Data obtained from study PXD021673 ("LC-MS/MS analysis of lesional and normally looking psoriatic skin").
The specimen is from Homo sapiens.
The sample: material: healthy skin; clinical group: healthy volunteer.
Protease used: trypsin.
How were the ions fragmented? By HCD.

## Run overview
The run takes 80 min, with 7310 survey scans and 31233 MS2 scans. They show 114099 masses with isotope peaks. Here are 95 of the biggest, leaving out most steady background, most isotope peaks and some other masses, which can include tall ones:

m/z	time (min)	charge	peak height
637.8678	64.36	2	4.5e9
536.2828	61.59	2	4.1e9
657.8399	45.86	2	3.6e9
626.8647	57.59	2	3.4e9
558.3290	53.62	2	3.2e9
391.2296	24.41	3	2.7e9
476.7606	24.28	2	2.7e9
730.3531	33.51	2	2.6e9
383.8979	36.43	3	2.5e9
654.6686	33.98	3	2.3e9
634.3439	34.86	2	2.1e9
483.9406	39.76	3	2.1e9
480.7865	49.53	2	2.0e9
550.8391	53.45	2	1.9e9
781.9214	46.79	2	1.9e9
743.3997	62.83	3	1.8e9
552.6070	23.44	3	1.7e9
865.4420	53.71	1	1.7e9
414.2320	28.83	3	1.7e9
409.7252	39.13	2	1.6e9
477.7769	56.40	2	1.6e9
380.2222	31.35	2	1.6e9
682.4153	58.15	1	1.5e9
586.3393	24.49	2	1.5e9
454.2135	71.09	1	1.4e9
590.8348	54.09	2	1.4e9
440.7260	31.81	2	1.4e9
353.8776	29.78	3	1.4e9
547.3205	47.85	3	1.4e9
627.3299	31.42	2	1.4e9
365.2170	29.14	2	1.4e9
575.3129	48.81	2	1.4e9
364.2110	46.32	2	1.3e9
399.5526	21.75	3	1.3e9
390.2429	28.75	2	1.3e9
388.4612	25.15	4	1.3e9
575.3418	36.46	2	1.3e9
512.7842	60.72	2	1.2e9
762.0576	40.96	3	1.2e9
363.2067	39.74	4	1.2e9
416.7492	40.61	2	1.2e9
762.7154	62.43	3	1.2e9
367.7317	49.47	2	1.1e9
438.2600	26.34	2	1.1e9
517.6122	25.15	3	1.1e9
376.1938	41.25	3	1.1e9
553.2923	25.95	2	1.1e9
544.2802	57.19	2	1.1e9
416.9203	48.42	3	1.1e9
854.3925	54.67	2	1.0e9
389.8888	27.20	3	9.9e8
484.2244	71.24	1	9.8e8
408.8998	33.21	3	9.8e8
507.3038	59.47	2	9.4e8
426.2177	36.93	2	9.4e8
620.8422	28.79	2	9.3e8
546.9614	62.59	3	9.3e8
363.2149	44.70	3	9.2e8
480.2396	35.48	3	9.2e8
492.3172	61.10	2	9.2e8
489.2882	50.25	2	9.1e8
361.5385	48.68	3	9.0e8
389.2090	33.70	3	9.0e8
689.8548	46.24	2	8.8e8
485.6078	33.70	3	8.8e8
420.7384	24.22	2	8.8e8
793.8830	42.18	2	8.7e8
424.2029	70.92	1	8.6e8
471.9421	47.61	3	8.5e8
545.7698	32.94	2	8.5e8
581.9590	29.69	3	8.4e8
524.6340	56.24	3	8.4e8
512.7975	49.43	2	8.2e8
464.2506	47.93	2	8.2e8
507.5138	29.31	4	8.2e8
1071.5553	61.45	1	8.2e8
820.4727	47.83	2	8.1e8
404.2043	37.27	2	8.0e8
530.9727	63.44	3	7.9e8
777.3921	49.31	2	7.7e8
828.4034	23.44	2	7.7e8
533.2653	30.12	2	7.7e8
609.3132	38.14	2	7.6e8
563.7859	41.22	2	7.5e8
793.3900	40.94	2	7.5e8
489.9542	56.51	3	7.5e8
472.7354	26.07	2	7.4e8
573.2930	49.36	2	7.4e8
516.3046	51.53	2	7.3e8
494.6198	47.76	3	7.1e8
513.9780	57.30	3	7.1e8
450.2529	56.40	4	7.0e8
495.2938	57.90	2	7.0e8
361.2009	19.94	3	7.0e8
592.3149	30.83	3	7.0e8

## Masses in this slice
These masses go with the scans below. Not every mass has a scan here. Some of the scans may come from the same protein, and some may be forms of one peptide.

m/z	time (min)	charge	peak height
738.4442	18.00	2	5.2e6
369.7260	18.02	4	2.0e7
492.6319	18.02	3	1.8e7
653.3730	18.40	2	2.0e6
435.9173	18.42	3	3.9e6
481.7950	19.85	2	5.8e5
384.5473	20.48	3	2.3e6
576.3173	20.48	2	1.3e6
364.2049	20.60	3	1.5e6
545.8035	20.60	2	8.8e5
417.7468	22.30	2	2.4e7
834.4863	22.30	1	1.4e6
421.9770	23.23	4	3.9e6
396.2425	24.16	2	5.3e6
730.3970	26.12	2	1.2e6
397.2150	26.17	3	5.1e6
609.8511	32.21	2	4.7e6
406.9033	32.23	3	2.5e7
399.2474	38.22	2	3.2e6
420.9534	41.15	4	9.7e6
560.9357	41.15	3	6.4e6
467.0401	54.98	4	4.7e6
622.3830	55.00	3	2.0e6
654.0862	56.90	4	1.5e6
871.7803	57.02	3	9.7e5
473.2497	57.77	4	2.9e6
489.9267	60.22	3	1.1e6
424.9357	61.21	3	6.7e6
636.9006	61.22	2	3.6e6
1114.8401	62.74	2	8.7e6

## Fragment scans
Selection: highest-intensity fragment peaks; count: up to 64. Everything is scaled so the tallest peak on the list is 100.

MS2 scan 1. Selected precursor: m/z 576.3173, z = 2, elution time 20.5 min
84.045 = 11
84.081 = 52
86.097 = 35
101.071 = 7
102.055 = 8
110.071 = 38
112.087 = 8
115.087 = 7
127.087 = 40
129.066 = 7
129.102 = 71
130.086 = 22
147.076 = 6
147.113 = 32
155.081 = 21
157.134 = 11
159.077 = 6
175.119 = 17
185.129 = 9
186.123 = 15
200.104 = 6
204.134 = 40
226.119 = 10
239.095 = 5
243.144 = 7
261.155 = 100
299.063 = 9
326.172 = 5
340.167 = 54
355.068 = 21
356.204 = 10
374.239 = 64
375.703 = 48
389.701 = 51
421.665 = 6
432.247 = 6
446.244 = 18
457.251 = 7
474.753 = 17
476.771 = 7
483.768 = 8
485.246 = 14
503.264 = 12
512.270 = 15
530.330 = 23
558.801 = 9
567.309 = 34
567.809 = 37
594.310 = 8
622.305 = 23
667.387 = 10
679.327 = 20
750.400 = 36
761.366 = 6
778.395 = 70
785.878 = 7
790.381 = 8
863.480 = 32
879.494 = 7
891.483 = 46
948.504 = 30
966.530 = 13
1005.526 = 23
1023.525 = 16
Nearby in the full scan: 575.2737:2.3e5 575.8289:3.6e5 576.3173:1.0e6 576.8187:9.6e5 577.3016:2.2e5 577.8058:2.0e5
Top candidate: AQREHGVLGGK - 0.99
Protein: Putative hydrolase DDAH2 (DDAH2, O95865)
Explained peaks: 261.155 = y_3 | 129.102 = y_1-H2O | 778.395 = b_7 | 374.239 = y_4 | 340.167 = b_6 2+ | 84.081 = immonium K-NH3 | 389.701 = b_7 2+ | 891.483 = b_8 | 204.134 = y_2 | 110.071 = immonium H | 567.809 = precursor-NH3 2+ | 750.400 = a_7 | 86.097 = immonium L/I | 567.309 = precursor-H2O 2+ | 863.480 = a_8 | 147.113 = y_1 | 948.504 = b_9 | 622.305 = b_5 | 530.330 = y_6 | 1005.526 = b_10 | 130.086 = y_1-NH3 | 679.327 = b_6 | 446.244 = b_8 2+ | 474.753 = b_9 2+ | 186.123 = y_2-H2O | 485.246 = b_4 | 503.264 = b_10 2+ | 84.045 = immonium E-H2O | 667.387 = y_7 | 356.204 = b_3 | 102.055 = immonium E | 112.087 = immonium R-NH3 | 594.310 = a_5 | 457.251 = a_4 | 243.144 = y_3-H2O | 101.071 = immonium Q | 476.771 = y_9 2+ | 200.104 = b_2 | 761.366 = b_7-NH3

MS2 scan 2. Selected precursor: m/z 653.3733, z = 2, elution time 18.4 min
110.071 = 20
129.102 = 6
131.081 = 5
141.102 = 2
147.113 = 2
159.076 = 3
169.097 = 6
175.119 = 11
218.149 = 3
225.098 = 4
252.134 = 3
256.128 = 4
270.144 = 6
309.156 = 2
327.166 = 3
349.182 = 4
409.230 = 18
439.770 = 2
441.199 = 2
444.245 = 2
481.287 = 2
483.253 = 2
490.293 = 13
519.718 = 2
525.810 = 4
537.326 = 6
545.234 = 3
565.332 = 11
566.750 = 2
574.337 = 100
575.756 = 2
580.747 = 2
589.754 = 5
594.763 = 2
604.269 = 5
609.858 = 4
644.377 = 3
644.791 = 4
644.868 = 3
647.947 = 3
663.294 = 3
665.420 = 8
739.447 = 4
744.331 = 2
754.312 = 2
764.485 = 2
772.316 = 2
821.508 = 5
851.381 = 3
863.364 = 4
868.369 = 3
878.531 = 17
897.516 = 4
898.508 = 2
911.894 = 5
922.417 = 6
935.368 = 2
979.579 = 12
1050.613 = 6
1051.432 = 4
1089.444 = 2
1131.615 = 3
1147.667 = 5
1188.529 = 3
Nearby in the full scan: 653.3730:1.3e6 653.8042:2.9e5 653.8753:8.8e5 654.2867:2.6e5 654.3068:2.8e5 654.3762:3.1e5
Top candidate: SAPATGGVKKPHR - 0.99
Protein: Histone H3.1 (H3C1, P68431) (or a close relative)
Explained peaks: 574.337 = y_11 2+ | 110.071 = immonium H | 409.230 = y_3 | 878.531 = y_8 | 490.293 = y_9 2+ | 979.579 = y_9 | 175.119 = y_1 | 565.332 = y_11-H2O 2+ | 665.420 = y_5 | 1050.613 = y_10 | 270.144 = PAT internal | 169.097 = AP internal | 537.326 = y_4 | 821.508 = y_7 | 1147.667 = y_11 | 131.081 = a_2 | 256.128 = b_3 | 609.858 = y_12 2+ | 525.810 = y_10 2+ | 897.516 = b_10 | 159.076 = b_2 | 252.134 = PAT-H2O internal | 1131.615 = b_12 | 327.166 = b_4 | 764.485 = y_6 | 309.156 = b_4-H2O | 141.102 = AP-CO internal | 483.253 = PATGGV internal | 481.287 = y_9-H2O 2+ | 439.770 = y_8 2+
Likely also present: HSWSHHHEASTQADSSR, charge 3, m/z 653.95; its peaks: 225.098 = b_2 | 349.182 = y_3 | 851.381 = y_8 | 922.417 = y_9 | 1188.529 = y_11

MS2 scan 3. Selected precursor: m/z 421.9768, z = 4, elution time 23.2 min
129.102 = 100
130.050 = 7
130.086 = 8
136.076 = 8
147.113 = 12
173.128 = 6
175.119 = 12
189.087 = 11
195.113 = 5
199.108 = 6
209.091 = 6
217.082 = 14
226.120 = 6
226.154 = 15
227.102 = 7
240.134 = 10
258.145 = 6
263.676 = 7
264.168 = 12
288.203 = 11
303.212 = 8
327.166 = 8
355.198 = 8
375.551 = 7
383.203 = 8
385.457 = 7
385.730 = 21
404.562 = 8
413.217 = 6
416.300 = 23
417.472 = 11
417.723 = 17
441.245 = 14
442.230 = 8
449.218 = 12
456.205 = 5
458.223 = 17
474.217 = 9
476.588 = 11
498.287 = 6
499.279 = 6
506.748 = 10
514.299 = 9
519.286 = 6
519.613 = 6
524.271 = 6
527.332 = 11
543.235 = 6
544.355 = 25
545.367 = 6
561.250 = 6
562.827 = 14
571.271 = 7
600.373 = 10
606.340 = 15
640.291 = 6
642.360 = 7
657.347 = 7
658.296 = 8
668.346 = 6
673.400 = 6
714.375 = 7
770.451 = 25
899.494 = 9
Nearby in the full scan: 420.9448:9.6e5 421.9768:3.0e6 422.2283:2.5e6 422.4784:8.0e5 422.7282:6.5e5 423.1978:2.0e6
Top candidate: no confident match

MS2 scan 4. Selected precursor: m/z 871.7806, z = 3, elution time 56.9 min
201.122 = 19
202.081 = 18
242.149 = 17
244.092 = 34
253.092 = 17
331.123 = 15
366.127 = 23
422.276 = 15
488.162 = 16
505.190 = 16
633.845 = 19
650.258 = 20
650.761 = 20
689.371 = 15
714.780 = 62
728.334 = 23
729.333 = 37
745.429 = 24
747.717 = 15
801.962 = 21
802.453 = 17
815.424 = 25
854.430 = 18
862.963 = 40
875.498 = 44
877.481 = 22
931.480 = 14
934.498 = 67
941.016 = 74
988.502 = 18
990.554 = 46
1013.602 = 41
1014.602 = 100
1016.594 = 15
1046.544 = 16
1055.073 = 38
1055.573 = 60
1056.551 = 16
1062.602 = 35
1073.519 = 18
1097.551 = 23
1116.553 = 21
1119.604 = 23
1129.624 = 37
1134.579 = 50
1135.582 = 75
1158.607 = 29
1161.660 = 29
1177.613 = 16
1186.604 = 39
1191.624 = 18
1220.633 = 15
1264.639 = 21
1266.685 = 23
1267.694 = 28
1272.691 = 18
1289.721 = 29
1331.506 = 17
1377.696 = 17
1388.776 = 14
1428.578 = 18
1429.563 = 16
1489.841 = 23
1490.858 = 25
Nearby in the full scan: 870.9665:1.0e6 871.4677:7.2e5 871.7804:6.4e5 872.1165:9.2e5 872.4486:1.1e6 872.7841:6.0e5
Top candidate: SSSNEEVMFLTVQVKGPTQEFKK - 0.99
Protein: Alpha-2-macroglobulin (A2M, P01023)
Explained peaks: 941.016 = y_16 2+ | 934.498 = y_8 | 1055.573 = y_18 2+ M+1 | 990.554 = y_17 2+ | 875.498 = y_15 2+ | 1055.073 = y_18 2+ | 1062.602 = y_9 | 244.092 = b_3-H2O | 1289.721 = y_11 | 1161.660 = y_10 | 1490.858 = y_13 M+1 | 745.429 = y_13 2+ | 1119.604 = y_19 2+ | 1489.841 = y_13 | 877.481 = y_7 | 801.962 = y_14 2+ | 1272.691 = y_11-NH3 | 488.162 = b_5-NH3 | 1046.544 = y_18-NH3 2+ | 505.190 = b_5 | 422.276 = y_3 | 331.123 = SNE internal | 1388.776 = y_12

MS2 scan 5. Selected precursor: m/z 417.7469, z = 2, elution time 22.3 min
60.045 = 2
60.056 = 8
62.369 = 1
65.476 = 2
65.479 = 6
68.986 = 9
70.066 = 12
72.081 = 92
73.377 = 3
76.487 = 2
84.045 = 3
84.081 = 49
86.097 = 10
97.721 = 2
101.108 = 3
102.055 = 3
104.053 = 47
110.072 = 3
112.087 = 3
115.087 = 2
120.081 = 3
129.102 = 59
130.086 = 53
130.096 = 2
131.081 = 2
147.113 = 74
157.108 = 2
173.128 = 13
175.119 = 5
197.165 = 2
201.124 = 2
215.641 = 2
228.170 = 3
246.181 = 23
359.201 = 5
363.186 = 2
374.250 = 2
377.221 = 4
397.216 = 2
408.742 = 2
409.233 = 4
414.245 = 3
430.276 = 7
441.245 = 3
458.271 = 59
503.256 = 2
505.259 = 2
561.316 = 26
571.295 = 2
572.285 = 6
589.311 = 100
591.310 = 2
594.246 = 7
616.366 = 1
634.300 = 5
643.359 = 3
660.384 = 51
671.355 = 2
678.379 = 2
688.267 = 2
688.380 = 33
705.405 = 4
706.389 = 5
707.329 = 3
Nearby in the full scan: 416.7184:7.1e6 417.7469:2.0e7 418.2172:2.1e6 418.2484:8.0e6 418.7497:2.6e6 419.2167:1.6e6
Top candidate: RTTVMVK - 0.99
Protein: Alpha-2-macroglobulin (A2M, P01023)
Explained peaks: 589.311 = b_5 | 72.081 = immonium V | 147.113 = y_1 | 458.271 = b_4 | 129.102 = y_1-H2O | 130.086 = y_1-NH3 | 660.384 = a_6 | 84.081 = immonium K-NH3 | 104.053 = immonium M | 688.380 = b_6 | 561.316 = a_5 | 246.181 = y_2 | 173.128 = TV-CO internal | 430.276 = a_4 | 572.285 = b_5-NH3 | 359.201 = b_3 | 409.233 = precursor-NH3 2+ | 377.221 = y_3 | 228.170 = y_2-H2O | 441.245 = b_4-NH3 | 101.108 = immonium K | 112.087 = immonium R-NH3 | 201.124 = TV internal | 678.379 = y_6 | 671.355 = b_6-NH3 | 571.295 = b_5-H2O | 408.742 = precursor-H2O 2+

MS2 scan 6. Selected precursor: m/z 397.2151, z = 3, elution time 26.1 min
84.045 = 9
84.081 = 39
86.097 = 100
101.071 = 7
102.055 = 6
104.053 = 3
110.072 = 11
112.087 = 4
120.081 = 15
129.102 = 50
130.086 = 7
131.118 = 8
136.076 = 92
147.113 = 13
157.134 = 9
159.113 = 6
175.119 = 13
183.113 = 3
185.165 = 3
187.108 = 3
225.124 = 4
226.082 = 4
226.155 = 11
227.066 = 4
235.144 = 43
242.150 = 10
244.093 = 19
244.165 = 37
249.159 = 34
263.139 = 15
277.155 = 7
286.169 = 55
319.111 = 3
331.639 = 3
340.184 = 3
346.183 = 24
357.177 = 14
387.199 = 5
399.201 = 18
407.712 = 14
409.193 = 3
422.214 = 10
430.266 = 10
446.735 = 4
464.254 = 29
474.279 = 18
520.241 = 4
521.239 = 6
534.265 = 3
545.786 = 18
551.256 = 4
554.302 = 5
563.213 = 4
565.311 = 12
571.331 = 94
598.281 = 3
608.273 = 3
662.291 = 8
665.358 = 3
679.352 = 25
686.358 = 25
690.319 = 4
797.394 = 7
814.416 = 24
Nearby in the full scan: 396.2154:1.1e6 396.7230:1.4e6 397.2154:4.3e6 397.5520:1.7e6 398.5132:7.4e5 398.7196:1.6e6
Top candidate: VYIQDPKGNR - 0.99
Protein: Alpha-2-macroglobulin (A2M, P01023)
Explained peaks: 86.097 = immonium L/I | 571.331 = y_5 | 136.076 = immonium Y | 286.169 = y_5 2+ | 235.144 = a_2 | 84.081 = immonium K-NH3 | 249.159 = YI-CO internal | 464.254 = y_8 2+ | 686.358 = y_6 | 346.183 = y_3 | 814.416 = y_7 | 244.093 = QD internal | 545.786 = y_9 2+ | 399.201 = y_7-NH3 2+ | 474.279 = y_4 | 263.139 = b_2 | 357.177 = IQD internal | 407.712 = y_7 2+ | 175.119 = y_1 | 226.155 = PK internal | 242.150 = IQ internal | 84.045 = immonium Q-NH3 | 277.155 = YI internal | 101.071 = immonium Q | 797.394 = y_7-NH3 | 554.302 = y_5-NH3 | 112.087 = immonium R-NH3 | 520.241 = YIQD internal

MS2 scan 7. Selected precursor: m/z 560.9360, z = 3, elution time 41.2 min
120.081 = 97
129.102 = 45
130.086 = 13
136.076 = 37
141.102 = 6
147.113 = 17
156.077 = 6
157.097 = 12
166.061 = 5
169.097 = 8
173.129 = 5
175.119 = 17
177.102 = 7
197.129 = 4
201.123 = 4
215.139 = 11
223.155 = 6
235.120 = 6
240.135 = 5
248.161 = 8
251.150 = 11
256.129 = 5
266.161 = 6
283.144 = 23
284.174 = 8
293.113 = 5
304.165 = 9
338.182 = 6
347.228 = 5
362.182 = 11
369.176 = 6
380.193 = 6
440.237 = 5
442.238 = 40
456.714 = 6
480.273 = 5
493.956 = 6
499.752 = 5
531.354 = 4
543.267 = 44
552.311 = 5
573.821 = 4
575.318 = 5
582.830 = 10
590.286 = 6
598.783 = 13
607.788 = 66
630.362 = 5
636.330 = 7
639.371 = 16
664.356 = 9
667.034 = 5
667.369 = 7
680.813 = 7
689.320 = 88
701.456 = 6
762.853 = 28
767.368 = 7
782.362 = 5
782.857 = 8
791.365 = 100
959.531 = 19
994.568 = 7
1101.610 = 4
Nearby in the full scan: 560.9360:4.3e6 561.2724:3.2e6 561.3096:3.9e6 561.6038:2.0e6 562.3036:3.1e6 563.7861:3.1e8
Top candidate: VGFYESDVMGRGHAR - 0.99
Protein: Alpha-2-macroglobulin (A2M, P01023)
Explained peaks: 791.365 = y_14 2+ | 120.081 = immonium F | 689.320 = y_12 2+ | 607.788 = y_11 2+ | 129.102 = a_2 | 543.267 = y_10 2+ | 442.238 = y_8 2+ | 136.076 = immonium Y | 762.853 = y_13 2+ | 175.119 = y_1 | 598.783 = y_11-H2O 2+ | 157.097 = b_2 | 304.165 = b_3 | 782.857 = y_14-NH3 2+ | 680.813 = y_12-NH3 2+ | 636.330 = y_6-NH3 | 767.368 = y_7-NH3 | 782.362 = y_14-H2O 2+ | 499.752 = y_9 2+ | 293.113 = YE internal | 440.237 = y_4

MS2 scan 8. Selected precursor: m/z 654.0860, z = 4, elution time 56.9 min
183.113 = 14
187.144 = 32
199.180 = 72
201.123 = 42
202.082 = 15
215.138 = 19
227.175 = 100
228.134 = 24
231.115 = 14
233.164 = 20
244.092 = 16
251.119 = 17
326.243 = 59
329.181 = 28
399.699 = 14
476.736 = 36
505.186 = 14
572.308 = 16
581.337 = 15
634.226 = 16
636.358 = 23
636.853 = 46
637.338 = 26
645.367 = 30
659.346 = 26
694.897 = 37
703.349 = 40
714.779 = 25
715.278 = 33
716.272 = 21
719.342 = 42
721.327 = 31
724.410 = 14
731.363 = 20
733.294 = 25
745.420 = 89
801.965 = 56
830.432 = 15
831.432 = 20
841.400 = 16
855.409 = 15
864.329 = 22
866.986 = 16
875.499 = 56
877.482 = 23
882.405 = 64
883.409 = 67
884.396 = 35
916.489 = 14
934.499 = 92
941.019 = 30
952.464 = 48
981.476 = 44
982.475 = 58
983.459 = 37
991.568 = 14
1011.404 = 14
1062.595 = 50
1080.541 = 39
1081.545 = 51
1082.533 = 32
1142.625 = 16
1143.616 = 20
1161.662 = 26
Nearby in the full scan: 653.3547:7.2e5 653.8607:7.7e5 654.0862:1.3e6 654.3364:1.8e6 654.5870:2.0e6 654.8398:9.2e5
Same neutral mass as scan 4, in a different charge state and at about the same time. The peaks in common include scan 4's y_7, y_8, y_9, y_10, y_13 2+, y_14 2+, y_15 2+ and y_16 2+.
Top candidate: SSSNEEVMFLTVQVKGPTQEFKK - 0.99
Protein: Alpha-2-macroglobulin (A2M, P01023)
Explained peaks: 934.499 = y_8 | 745.420 = y_13 2+ | 875.499 = y_15 2+ | 801.965 = y_14 2+ | 1062.595 = y_9 | 636.853 = y_11-NH3 2+ | 694.897 = y_12 2+ | 715.278 = b_7-H2O | 645.367 = y_11 2+ | 941.019 = y_16 2+ | 329.181 = TVQ internal | 1161.662 = y_10 | 733.294 = b_7 | 877.482 = y_7 | 636.358 = y_11-H2O 2+ | 864.329 = b_8 | 716.272 = b_7-NH3 | 244.092 = b_3-H2O | 634.226 = b_6 | 866.986 = y_15-NH3 2+ | 581.337 = y_10 2+ | 1011.404 = b_9 | 505.186 = b_5 | 916.489 = y_8-H2O

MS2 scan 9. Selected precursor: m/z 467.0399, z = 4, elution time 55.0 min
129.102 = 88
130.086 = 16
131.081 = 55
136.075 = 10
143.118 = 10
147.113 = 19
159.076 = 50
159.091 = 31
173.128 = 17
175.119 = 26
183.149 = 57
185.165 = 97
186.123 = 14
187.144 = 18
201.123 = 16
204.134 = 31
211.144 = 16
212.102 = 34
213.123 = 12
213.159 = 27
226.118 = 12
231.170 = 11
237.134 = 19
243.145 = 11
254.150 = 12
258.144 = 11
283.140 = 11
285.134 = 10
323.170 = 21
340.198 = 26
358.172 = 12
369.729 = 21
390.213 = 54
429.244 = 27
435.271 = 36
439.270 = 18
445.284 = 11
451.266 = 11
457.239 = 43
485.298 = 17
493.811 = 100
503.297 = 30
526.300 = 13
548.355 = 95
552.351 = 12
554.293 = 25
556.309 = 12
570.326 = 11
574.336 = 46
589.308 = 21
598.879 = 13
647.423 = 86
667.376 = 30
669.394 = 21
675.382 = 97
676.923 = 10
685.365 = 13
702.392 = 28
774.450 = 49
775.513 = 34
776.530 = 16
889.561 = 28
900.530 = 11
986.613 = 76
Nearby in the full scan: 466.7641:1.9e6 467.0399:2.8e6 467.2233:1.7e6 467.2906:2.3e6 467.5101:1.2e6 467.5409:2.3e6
Top candidate: LVDGKGVPIPNKVIFIR - 0.99
Protein: Alpha-2-macroglobulin (A2M, P01023)
Explained peaks: 493.811 = y_8 2+ | 185.165 = a_2 | 548.355 = y_4 | 647.423 = y_5 | 986.613 = y_8 | 435.271 = y_3 | 775.513 = y_6 | 889.561 = y_7 | 213.159 = b_2 | 175.119 = y_1 | 340.198 = PNK internal | 669.394 = b_7 | 485.298 = y_8-NH3 2+ | 598.879 = y_10 2+ | 254.150 = GVP internal | 358.172 = DGKG internal | 552.351 = PNKVI internal | 570.326 = b_6 | 243.145 = GKG internal | 445.284 = y_7 2+ | 676.923 = y_12 2+

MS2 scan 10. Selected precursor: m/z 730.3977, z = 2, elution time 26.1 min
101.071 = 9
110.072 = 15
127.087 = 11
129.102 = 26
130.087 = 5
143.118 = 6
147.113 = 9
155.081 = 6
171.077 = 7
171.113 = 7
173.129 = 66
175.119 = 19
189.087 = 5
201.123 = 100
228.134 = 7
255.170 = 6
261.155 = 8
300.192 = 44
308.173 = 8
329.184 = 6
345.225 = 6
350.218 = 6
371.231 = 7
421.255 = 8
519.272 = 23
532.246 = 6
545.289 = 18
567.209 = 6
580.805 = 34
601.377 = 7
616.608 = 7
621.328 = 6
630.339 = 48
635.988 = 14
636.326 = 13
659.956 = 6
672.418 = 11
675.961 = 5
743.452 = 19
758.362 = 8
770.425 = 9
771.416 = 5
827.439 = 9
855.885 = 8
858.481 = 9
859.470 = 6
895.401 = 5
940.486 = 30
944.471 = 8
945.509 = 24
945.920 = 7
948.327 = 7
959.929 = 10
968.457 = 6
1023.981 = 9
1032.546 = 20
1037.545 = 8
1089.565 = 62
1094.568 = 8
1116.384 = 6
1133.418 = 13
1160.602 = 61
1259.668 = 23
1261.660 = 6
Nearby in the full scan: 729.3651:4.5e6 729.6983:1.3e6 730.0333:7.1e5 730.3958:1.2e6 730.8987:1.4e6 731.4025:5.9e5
Top candidate: TVVAGSSDAAQKAVR - 0.99
Protein: Putative hydrolase DDAH2 (DDAH2, O95865)
Explained peaks: 201.123 = b_2 | 173.129 = a_2 | 1089.565 = y_11 | 1160.602 = y_12 | 630.339 = y_13 2+ | 300.192 = b_3 | 580.805 = y_12 2+ | 945.509 = y_9 | 1259.668 = y_13 | 1032.546 = y_10 | 743.452 = y_7 | 175.119 = y_1 | 545.289 = y_11 2+ | 672.418 = y_6 | 858.481 = y_8 | 101.071 = immonium Q | 601.377 = y_5 | 371.231 = b_4 | 171.113 = VA internal | 228.134 = VAG internal | 345.225 = y_3 | 621.328 = y_13-H2O 2+ | 143.118 = VA-CO internal

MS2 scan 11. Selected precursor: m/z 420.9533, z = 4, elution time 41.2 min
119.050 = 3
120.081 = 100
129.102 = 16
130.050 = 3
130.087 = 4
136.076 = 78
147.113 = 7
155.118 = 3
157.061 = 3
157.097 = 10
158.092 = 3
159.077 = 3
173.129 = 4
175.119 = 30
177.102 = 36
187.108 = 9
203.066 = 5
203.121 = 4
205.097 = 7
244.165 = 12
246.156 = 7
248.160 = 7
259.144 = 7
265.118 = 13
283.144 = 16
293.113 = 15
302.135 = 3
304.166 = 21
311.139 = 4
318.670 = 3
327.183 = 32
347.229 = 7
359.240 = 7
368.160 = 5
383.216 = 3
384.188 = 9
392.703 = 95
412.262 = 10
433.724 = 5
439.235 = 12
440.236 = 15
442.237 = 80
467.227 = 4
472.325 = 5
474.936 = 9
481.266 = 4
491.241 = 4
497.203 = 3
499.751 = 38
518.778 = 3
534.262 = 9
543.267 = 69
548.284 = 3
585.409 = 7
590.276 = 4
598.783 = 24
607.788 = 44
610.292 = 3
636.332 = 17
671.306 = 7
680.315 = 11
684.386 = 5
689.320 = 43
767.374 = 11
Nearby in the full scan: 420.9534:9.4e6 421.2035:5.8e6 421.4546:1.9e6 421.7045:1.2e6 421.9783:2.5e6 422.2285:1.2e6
The same neutral mass as scan 7, in a different charge state and at about the same time. Recurring here: scan 7's b_3, y_1, y_4, y_8 2+, y_9 2+, y_10 2+, y_11 2+ and y_12 2+.
Top candidate: VGFYESDVMGRGHAR - 0.99
Protein: Alpha-2-macroglobulin (A2M, P01023)
Explained peaks: 120.081 = immonium F | 392.703 = y_7 2+ | 442.237 = y_8 2+ | 136.076 = immonium Y | 543.267 = y_10 2+ | 607.788 = y_11 2+ | 689.320 = y_12 2+ | 499.751 = y_9 2+ | 177.102 = GF-CO internal | 327.183 = y_6 2+ | 175.119 = y_1 | 598.783 = y_11-H2O 2+ | 304.166 = b_3 | 636.332 = y_6-NH3 | 283.144 = FY-CO internal | 129.102 = a_2 | 293.113 = YE internal | 440.236 = y_4 | 265.118 = YE-CO internal | 439.235 = a_4 | 680.315 = y_12-H2O 2+ | 767.374 = y_7-NH3 | 157.097 = b_2 | 534.262 = y_10-H2O 2+ | 384.188 = y_7-NH3 2+ | 205.097 = GF internal | 246.156 = y_2 | 203.066 = SD internal | 433.724 = y_8-NH3 2+ | 368.160 = GFY internal | 491.241 = y_9-NH3 2+ | 467.227 = b_4 | 311.139 = FY internal | 497.203 = GFYE internal | 383.216 = y_3 | 158.092 = y_1-NH3 | 318.670 = y_6-NH3 2+ | 302.135 = SDV internal

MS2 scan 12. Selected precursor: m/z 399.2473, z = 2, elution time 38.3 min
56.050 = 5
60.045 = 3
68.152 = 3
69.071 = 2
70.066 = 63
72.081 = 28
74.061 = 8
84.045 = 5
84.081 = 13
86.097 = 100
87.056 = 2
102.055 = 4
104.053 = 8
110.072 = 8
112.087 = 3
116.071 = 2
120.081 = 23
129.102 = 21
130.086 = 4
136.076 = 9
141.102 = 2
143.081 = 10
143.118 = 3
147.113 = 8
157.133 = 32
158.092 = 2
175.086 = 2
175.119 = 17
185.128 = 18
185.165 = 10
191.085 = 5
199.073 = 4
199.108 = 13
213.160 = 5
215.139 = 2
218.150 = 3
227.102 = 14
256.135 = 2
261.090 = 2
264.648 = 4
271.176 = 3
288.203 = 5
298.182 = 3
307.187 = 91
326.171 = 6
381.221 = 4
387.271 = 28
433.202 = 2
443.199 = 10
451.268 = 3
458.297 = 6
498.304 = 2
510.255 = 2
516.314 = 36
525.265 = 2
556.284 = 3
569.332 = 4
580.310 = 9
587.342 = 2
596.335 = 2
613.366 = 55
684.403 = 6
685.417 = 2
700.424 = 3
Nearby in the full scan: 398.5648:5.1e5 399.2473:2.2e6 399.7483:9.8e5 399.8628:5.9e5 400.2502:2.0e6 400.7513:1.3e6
Top candidate: IAPEVLR - 0.95
Protein: Bisphosphoglycerate mutase (BPGM, P07738) (or a close relative)
Explained peaks: 86.097 = immonium L/I | 307.187 = y_5 2+ | 70.066 = immonium P | 613.366 = y_5 | 516.314 = y_4 | 157.133 = a_2 | 72.081 = immonium V | 387.271 = y_3 | 185.128 = b_2 | 175.119 = y_1 | 227.102 = PE internal | 199.108 = PE-CO internal | 185.165 = VL-CO internal | 684.403 = y_6 | 326.171 = PEV internal | 84.045 = immonium E-H2O | 288.203 = y_2 | 213.160 = VL internal | 102.055 = immonium E | 298.182 = y_5-H2O 2+ | 112.087 = immonium R-NH3 | 271.176 = y_2-NH3 | 596.335 = y_5-NH3 | 158.092 = y_1-NH3 | 498.304 = y_4-H2O

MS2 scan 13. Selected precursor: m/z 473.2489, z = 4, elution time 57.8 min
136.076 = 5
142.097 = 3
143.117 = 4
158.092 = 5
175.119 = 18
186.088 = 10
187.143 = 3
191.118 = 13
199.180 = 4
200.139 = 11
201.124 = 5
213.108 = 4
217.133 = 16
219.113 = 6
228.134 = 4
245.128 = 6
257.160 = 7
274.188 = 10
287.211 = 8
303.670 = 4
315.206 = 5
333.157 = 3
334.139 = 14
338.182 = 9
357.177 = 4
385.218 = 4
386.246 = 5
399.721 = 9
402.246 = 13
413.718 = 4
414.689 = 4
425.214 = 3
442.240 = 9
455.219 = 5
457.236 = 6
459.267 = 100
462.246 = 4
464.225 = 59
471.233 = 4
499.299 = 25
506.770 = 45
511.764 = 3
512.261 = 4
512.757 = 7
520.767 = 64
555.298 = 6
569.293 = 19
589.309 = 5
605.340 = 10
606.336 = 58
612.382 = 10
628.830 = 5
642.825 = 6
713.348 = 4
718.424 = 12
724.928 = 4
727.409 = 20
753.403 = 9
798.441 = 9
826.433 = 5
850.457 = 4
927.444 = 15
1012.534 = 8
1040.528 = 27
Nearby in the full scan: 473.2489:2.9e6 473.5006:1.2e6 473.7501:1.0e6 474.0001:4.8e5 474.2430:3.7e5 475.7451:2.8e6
Top candidate: VDSHFRQGIPFFGQVR - 0.99
Protein: Alpha-2-macroglobulin (A2M, P01023)
Explained peaks: 459.267 = y_4 | 520.767 = b_9 2+ | 464.225 = b_8 2+ | 606.336 = y_5 | 1040.528 = b_9 | 569.293 = b_10 2+ | 175.119 = y_1 | 217.133 = PF-CO internal | 927.444 = b_8 | 402.246 = y_3 | 200.139 = QV-CO internal | 186.088 = QG internal | 274.188 = y_2 | 442.240 = y_4-NH3 | 753.403 = y_6 | 1012.534 = a_9 | 257.160 = y_2-NH3 | 642.825 = b_11 2+ | 245.128 = PF internal | 455.219 = b_8-H2O 2+ | 589.309 = y_5-NH3 | 158.092 = y_1-NH3 | 385.218 = y_3-NH3 | 850.457 = y_7 | 228.134 = QV internal | 303.670 = y_5 2+ | 512.261 = b_9-H2O 2+ M+1 | 333.157 = FGQ internal | 511.764 = b_9-H2O 2+

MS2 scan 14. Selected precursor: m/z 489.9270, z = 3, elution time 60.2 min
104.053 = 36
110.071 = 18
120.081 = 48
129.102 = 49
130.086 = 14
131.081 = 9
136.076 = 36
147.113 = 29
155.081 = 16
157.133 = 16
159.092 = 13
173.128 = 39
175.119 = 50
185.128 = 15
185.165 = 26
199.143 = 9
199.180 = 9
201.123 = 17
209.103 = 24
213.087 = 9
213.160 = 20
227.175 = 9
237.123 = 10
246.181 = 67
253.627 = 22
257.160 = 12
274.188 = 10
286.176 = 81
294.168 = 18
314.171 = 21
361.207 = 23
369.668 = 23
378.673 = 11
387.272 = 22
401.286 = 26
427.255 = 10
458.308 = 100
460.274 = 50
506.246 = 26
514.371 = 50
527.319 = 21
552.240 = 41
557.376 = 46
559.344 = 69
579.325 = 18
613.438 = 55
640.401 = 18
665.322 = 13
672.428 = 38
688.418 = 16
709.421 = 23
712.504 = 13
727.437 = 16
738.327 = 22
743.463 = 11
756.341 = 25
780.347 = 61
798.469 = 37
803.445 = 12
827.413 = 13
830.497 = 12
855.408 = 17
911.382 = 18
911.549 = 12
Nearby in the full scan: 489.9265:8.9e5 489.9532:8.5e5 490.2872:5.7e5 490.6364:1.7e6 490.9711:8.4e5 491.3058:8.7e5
Top candidate: HALDDLDMVAIVR - 0.99
Protein: X-ray repair cross-complementing protein 5 (XRCC5, P13010)
Explained peaks: 458.308 = y_4 | 780.347 = b_7 | 175.119 = y_1 | 557.376 = y_5 | 552.240 = b_5 | 104.053 = immonium M | 209.103 = b_2 | 387.272 = y_3 | 110.071 = immonium H | 688.418 = y_6 | 665.322 = b_6 | 803.445 = y_7 | 257.160 = y_2-NH3 | 274.188 = y_2

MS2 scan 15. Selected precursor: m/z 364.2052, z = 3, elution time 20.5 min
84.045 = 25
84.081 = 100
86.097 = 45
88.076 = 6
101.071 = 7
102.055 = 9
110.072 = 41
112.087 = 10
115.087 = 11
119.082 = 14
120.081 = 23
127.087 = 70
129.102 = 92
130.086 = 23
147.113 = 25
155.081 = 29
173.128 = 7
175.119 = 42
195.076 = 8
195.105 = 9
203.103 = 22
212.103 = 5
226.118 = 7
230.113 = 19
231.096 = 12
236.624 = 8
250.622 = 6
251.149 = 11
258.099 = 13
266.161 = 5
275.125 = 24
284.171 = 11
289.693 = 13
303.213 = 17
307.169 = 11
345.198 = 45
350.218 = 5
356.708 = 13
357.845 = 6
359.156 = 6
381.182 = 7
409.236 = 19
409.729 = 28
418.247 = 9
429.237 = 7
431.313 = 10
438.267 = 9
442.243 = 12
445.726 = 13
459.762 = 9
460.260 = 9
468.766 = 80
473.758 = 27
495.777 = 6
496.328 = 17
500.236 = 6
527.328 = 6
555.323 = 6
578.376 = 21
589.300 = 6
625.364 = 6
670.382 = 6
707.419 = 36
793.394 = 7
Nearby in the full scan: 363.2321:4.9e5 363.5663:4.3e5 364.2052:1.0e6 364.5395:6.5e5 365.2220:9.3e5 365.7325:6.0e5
Top candidate: GPTQEFKKR - 0.99
Protein: Alpha-2-macroglobulin (A2M, P01023)
Explained peaks: 84.081 = immonium K-NH3 | 468.766 = y_7 2+ | 127.087 = a_2 | 345.198 = y_8 3+ | 175.119 = y_1 | 707.419 = y_5 | 155.081 = b_2 | 409.729 = y_6-NH3 2+ | 84.045 = immonium E-H2O | 120.081 = immonium F | 578.376 = y_4 | 409.236 = y_6-H2O 2+ | 303.213 = y_2 | 289.693 = y_4 2+ | 431.313 = y_3 | 112.087 = immonium R-NH3 | 102.055 = immonium E | 460.260 = y_7-H2O 2+ M+1 | 459.762 = y_7-H2O 2+ | 418.247 = y_6 2+ | 101.071 = immonium Q | 359.156 = TQE internal

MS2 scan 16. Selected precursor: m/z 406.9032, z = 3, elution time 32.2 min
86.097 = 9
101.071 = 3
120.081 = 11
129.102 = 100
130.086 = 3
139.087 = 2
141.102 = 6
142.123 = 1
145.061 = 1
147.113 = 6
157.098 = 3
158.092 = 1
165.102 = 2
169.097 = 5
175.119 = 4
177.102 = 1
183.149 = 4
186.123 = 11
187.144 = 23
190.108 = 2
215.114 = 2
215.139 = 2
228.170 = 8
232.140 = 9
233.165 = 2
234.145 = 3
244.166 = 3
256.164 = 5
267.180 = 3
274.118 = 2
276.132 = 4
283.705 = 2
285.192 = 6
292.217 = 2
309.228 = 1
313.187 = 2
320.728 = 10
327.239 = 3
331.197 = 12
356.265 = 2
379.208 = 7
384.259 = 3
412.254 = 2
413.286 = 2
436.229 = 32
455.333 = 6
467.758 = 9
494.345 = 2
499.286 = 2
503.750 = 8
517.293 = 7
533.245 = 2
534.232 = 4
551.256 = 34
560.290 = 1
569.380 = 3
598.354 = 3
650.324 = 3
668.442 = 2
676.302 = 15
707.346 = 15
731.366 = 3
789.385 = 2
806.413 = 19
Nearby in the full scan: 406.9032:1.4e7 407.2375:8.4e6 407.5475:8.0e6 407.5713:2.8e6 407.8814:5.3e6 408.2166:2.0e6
Top candidate: KIAKAGQEFAR - 0.90
Protein: Protein O-glucosyltransferase 2 (POGLUT2, Q6UW63)
Explained peaks: 707.346 = y_6 | 120.081 = immonium F | 86.097 = immonium L/I | 285.192 = b_6 2+ | 175.119 = y_1 | 569.380 = b_6 | 101.071 = immonium Q | 650.324 = y_5 | 494.345 = b_5-H2O | 158.092 = y_1-NH3

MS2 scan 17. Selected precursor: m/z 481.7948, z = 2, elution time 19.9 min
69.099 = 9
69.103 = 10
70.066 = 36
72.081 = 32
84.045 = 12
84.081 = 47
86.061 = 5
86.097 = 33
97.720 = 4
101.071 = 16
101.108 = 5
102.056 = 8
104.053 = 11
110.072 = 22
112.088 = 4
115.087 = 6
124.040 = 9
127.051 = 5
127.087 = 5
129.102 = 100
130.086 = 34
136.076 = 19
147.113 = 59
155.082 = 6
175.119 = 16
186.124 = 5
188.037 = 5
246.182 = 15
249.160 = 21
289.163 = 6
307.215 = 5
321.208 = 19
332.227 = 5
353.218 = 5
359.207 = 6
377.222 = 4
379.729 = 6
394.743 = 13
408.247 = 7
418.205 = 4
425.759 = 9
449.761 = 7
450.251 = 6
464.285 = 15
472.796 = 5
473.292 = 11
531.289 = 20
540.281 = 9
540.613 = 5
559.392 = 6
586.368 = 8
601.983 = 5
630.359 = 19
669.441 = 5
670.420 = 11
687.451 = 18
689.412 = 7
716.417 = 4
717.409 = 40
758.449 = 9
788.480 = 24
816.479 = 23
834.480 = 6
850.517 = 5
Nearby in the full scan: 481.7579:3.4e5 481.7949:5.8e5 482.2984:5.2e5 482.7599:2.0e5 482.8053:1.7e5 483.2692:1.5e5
Relative to scan 5, the neutral mass is about 128.10 Da heavier. Shared peaks include that scan's y_1, y_2 and y_3. Shifted by that mass: scan 5's b_4 to 586.368 (b_5 here), b_5 to 717.409 (b_6 here), b_6 to 816.479 (b_7 here).
Top candidate: KRTTVMVK - 0.95
Protein: Alpha-2-macroglobulin (A2M, P01023)
Explained peaks: 129.102 = y_1-H2O | 147.113 = y_1 | 84.081 = immonium K-NH3 | 717.409 = b_6 | 130.086 = y_1-NH3 | 72.081 = immonium V | 788.480 = a_7 | 816.479 = b_7 | 246.182 = y_2 | 104.053 = immonium M | 586.368 = b_5 | 689.412 = a_6 | 834.480 = y_7 | 359.207 = b_6 2+ | 101.108 = a_1 | 112.088 = immonium R-NH3 | 377.222 = y_3

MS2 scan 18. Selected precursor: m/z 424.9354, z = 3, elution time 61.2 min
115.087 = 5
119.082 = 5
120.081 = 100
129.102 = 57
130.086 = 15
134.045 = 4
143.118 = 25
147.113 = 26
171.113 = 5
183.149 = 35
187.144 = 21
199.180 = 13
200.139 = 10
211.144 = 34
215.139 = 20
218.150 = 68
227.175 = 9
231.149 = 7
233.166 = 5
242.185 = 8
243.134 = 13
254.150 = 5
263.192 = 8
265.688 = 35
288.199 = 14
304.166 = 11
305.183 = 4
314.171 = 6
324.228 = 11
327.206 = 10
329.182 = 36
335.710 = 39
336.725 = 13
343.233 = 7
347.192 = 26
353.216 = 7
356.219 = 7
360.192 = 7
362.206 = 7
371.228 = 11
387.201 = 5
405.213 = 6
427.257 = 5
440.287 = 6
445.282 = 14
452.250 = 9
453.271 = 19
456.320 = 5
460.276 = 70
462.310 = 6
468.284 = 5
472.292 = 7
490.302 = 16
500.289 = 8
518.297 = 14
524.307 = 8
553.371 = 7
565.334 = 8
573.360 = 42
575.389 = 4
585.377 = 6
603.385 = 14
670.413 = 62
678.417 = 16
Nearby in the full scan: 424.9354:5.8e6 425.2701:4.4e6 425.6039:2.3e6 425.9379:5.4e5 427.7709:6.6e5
Top candidate: IKTLFPLIEAK - 0.99
Protein: X-ray repair cross-complementing protein 5 (XRCC5, P13010)
Explained peaks: 120.081 = immonium F | 460.276 = y_4 | 218.150 = y_2 | 670.413 = y_6 | 129.102 = y_1-H2O | 573.360 = y_5 | 335.710 = y_6 2+ | 329.182 = y_3-H2O | 183.149 = PL-CO internal | 211.144 = PL internal | 347.192 = y_3 | 147.113 = y_1 | 187.144 = TL-CO internal | 215.139 = TL internal | 453.271 = PLIE internal | 490.302 = KTLF internal | 130.086 = y_1-NH3 | 603.385 = b_5 | 199.180 = LI-CO internal | 243.134 = IE internal | 324.228 = PLI internal | 200.139 = y_2-H2O | 227.175 = LI internal | 242.185 = b_2 | 524.307 = PLIEA internal | 356.219 = LIE internal | 362.206 = TLF internal | 343.233 = b_3 | 314.171 = IEA internal | 585.377 = b_5-H2O | 456.320 = b_4 | 427.257 = LIEA internal | 575.389 = a_5
Likely also present: GILLFGTK, charge 2, m/z 424.77; its peaks: 171.113 = b_2 | 305.183 = y_3 | 452.250 = y_4 | 565.334 = y_5 | 678.417 = y_6

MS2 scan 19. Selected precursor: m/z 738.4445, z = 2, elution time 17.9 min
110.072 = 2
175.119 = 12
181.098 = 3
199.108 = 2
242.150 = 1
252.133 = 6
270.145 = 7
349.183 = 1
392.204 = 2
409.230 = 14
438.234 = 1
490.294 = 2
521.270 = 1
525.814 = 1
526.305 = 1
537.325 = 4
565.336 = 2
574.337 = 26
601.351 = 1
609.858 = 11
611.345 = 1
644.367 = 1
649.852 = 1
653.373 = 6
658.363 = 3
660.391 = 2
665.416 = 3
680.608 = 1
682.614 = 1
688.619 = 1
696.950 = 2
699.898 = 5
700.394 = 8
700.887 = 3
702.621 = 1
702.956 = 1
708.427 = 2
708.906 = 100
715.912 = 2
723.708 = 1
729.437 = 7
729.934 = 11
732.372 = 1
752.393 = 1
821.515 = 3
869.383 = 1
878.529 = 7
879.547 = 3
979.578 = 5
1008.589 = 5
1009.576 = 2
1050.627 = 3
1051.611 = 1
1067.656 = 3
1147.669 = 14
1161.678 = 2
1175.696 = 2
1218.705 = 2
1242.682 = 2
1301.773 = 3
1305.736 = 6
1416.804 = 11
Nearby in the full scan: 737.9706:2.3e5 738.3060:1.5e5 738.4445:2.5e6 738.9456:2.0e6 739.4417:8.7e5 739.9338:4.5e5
Compared with scan 2, this peptide measures about 170.14 Da heavier. Shared peaks include scan 2's y_7, y_8, y_9, y_9 2+, y_10 2+, y_11, y_11 2+ and y_12 2+. Shifted by that mass: that scan's b_10 to 1067.656 (b_11 here), b_12 to 1301.773 (b_13 here).
Top candidate: K[Trimethyl]SAPATGGVKKPHR - 0.90
Protein: Histone H3.1 (H3C1, P68431) (or a close relative)
Explained peaks: 574.337 = y_11 2+ | 409.230 = y_3 | 1147.669 = y_11 | 175.119 = y_1 | 729.934 = precursor-NH3 2+ | 609.858 = y_12 2+ | 878.529 = y_8 | 270.145 = PAT internal | 729.437 = precursor-H2O 2+ | 653.373 = y_13 2+ | 1305.736 = y_13 | 252.133 = PAT-H2O internal | 979.578 = y_9 | 537.325 = y_4 | 1301.773 = b_13 | 1067.656 = b_11 | 665.416 = y_5 | 821.515 = y_7 | 565.336 = y_11-H2O 2+ | 490.294 = y_9 2+ | 110.072 = immonium H | 392.204 = y_3-NH3 | 1218.705 = y_12 | 644.367 = y_13-H2O 2+ | 525.814 = y_10 2+

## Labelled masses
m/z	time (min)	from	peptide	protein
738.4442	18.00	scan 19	K[Trimethyl]SAPATGGVKKPHR	H3C1 (or a close relative)
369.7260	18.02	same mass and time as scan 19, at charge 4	K[Trimethyl]SAPATGGVKKPHR	H3C1 (or a close relative)
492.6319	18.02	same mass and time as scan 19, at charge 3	K[Trimethyl]SAPATGGVKKPHR	H3C1 (or a close relative)
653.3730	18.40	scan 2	SAPATGGVKKPHR	H3C1 (or a close relative)
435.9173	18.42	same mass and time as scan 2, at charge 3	SAPATGGVKKPHR	H3C1 (or a close relative)
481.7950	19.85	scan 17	KRTTVMVK	A2M
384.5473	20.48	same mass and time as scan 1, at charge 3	AQREHGVLGGK	DDAH2
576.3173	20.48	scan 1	AQREHGVLGGK	DDAH2
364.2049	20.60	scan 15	GPTQEFKKR	A2M
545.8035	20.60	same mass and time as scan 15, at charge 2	GPTQEFKKR	A2M
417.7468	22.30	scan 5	RTTVMVK	A2M
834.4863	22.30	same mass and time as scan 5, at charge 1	RTTVMVK	A2M
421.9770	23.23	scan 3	unlabelled	-
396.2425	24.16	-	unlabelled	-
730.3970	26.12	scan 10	TVVAGSSDAAQKAVR	DDAH2
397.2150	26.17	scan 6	VYIQDPKGNR	A2M
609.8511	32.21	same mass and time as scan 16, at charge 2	KIAKAGQEFAR	POGLUT2
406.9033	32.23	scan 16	KIAKAGQEFAR	POGLUT2
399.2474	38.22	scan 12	IAPEVLR	BPGM (or a close relative)
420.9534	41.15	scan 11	VGFYESDVMGRGHAR	A2M
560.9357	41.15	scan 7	VGFYESDVMGRGHAR	A2M
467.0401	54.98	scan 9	LVDGKGVPIPNKVIFIR	A2M
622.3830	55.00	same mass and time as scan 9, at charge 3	LVDGKGVPIPNKVIFIR	A2M
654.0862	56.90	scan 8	SSSNEEVMFLTVQVKGPTQEFKK	A2M
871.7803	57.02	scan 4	SSSNEEVMFLTVQVKGPTQEFKK	A2M
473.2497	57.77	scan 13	VDSHFRQGIPFFGQVR	A2M
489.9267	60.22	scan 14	HALDDLDMVAIVR	XRCC5
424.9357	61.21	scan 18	IKTLFPLIEAK	XRCC5
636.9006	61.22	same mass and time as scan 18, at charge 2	IKTLFPLIEAK	XRCC5
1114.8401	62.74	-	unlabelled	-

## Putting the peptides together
- Scans 1 and 10: 2 peptides of Putative hydrolase DDAH2 (DDAH2, O95865). These scans cover residues 41-51 and 183-197 of its 285 residues.
- Scans 2 and 19: 2 peptides of Histone H3.1 (H3C1, P68431). These scans cover residues 28-41 of its 136 residues. Each could also come from a close relative.
- Scans 4, 5, 6, 7, 8, 9, 11, 13, 15 and 17: 8 peptides of Alpha-2-macroglobulin (A2M, P01023). These scans cover residues 94-123, 165-174, 355-387 and 705-719 of its 1474 residues.
- Scans 14 and 18: 2 peptides of X-ray repair cross-complementing protein 5 (XRCC5, P13010). These scans cover residues 382-394 and 533-543 of its 732 residues.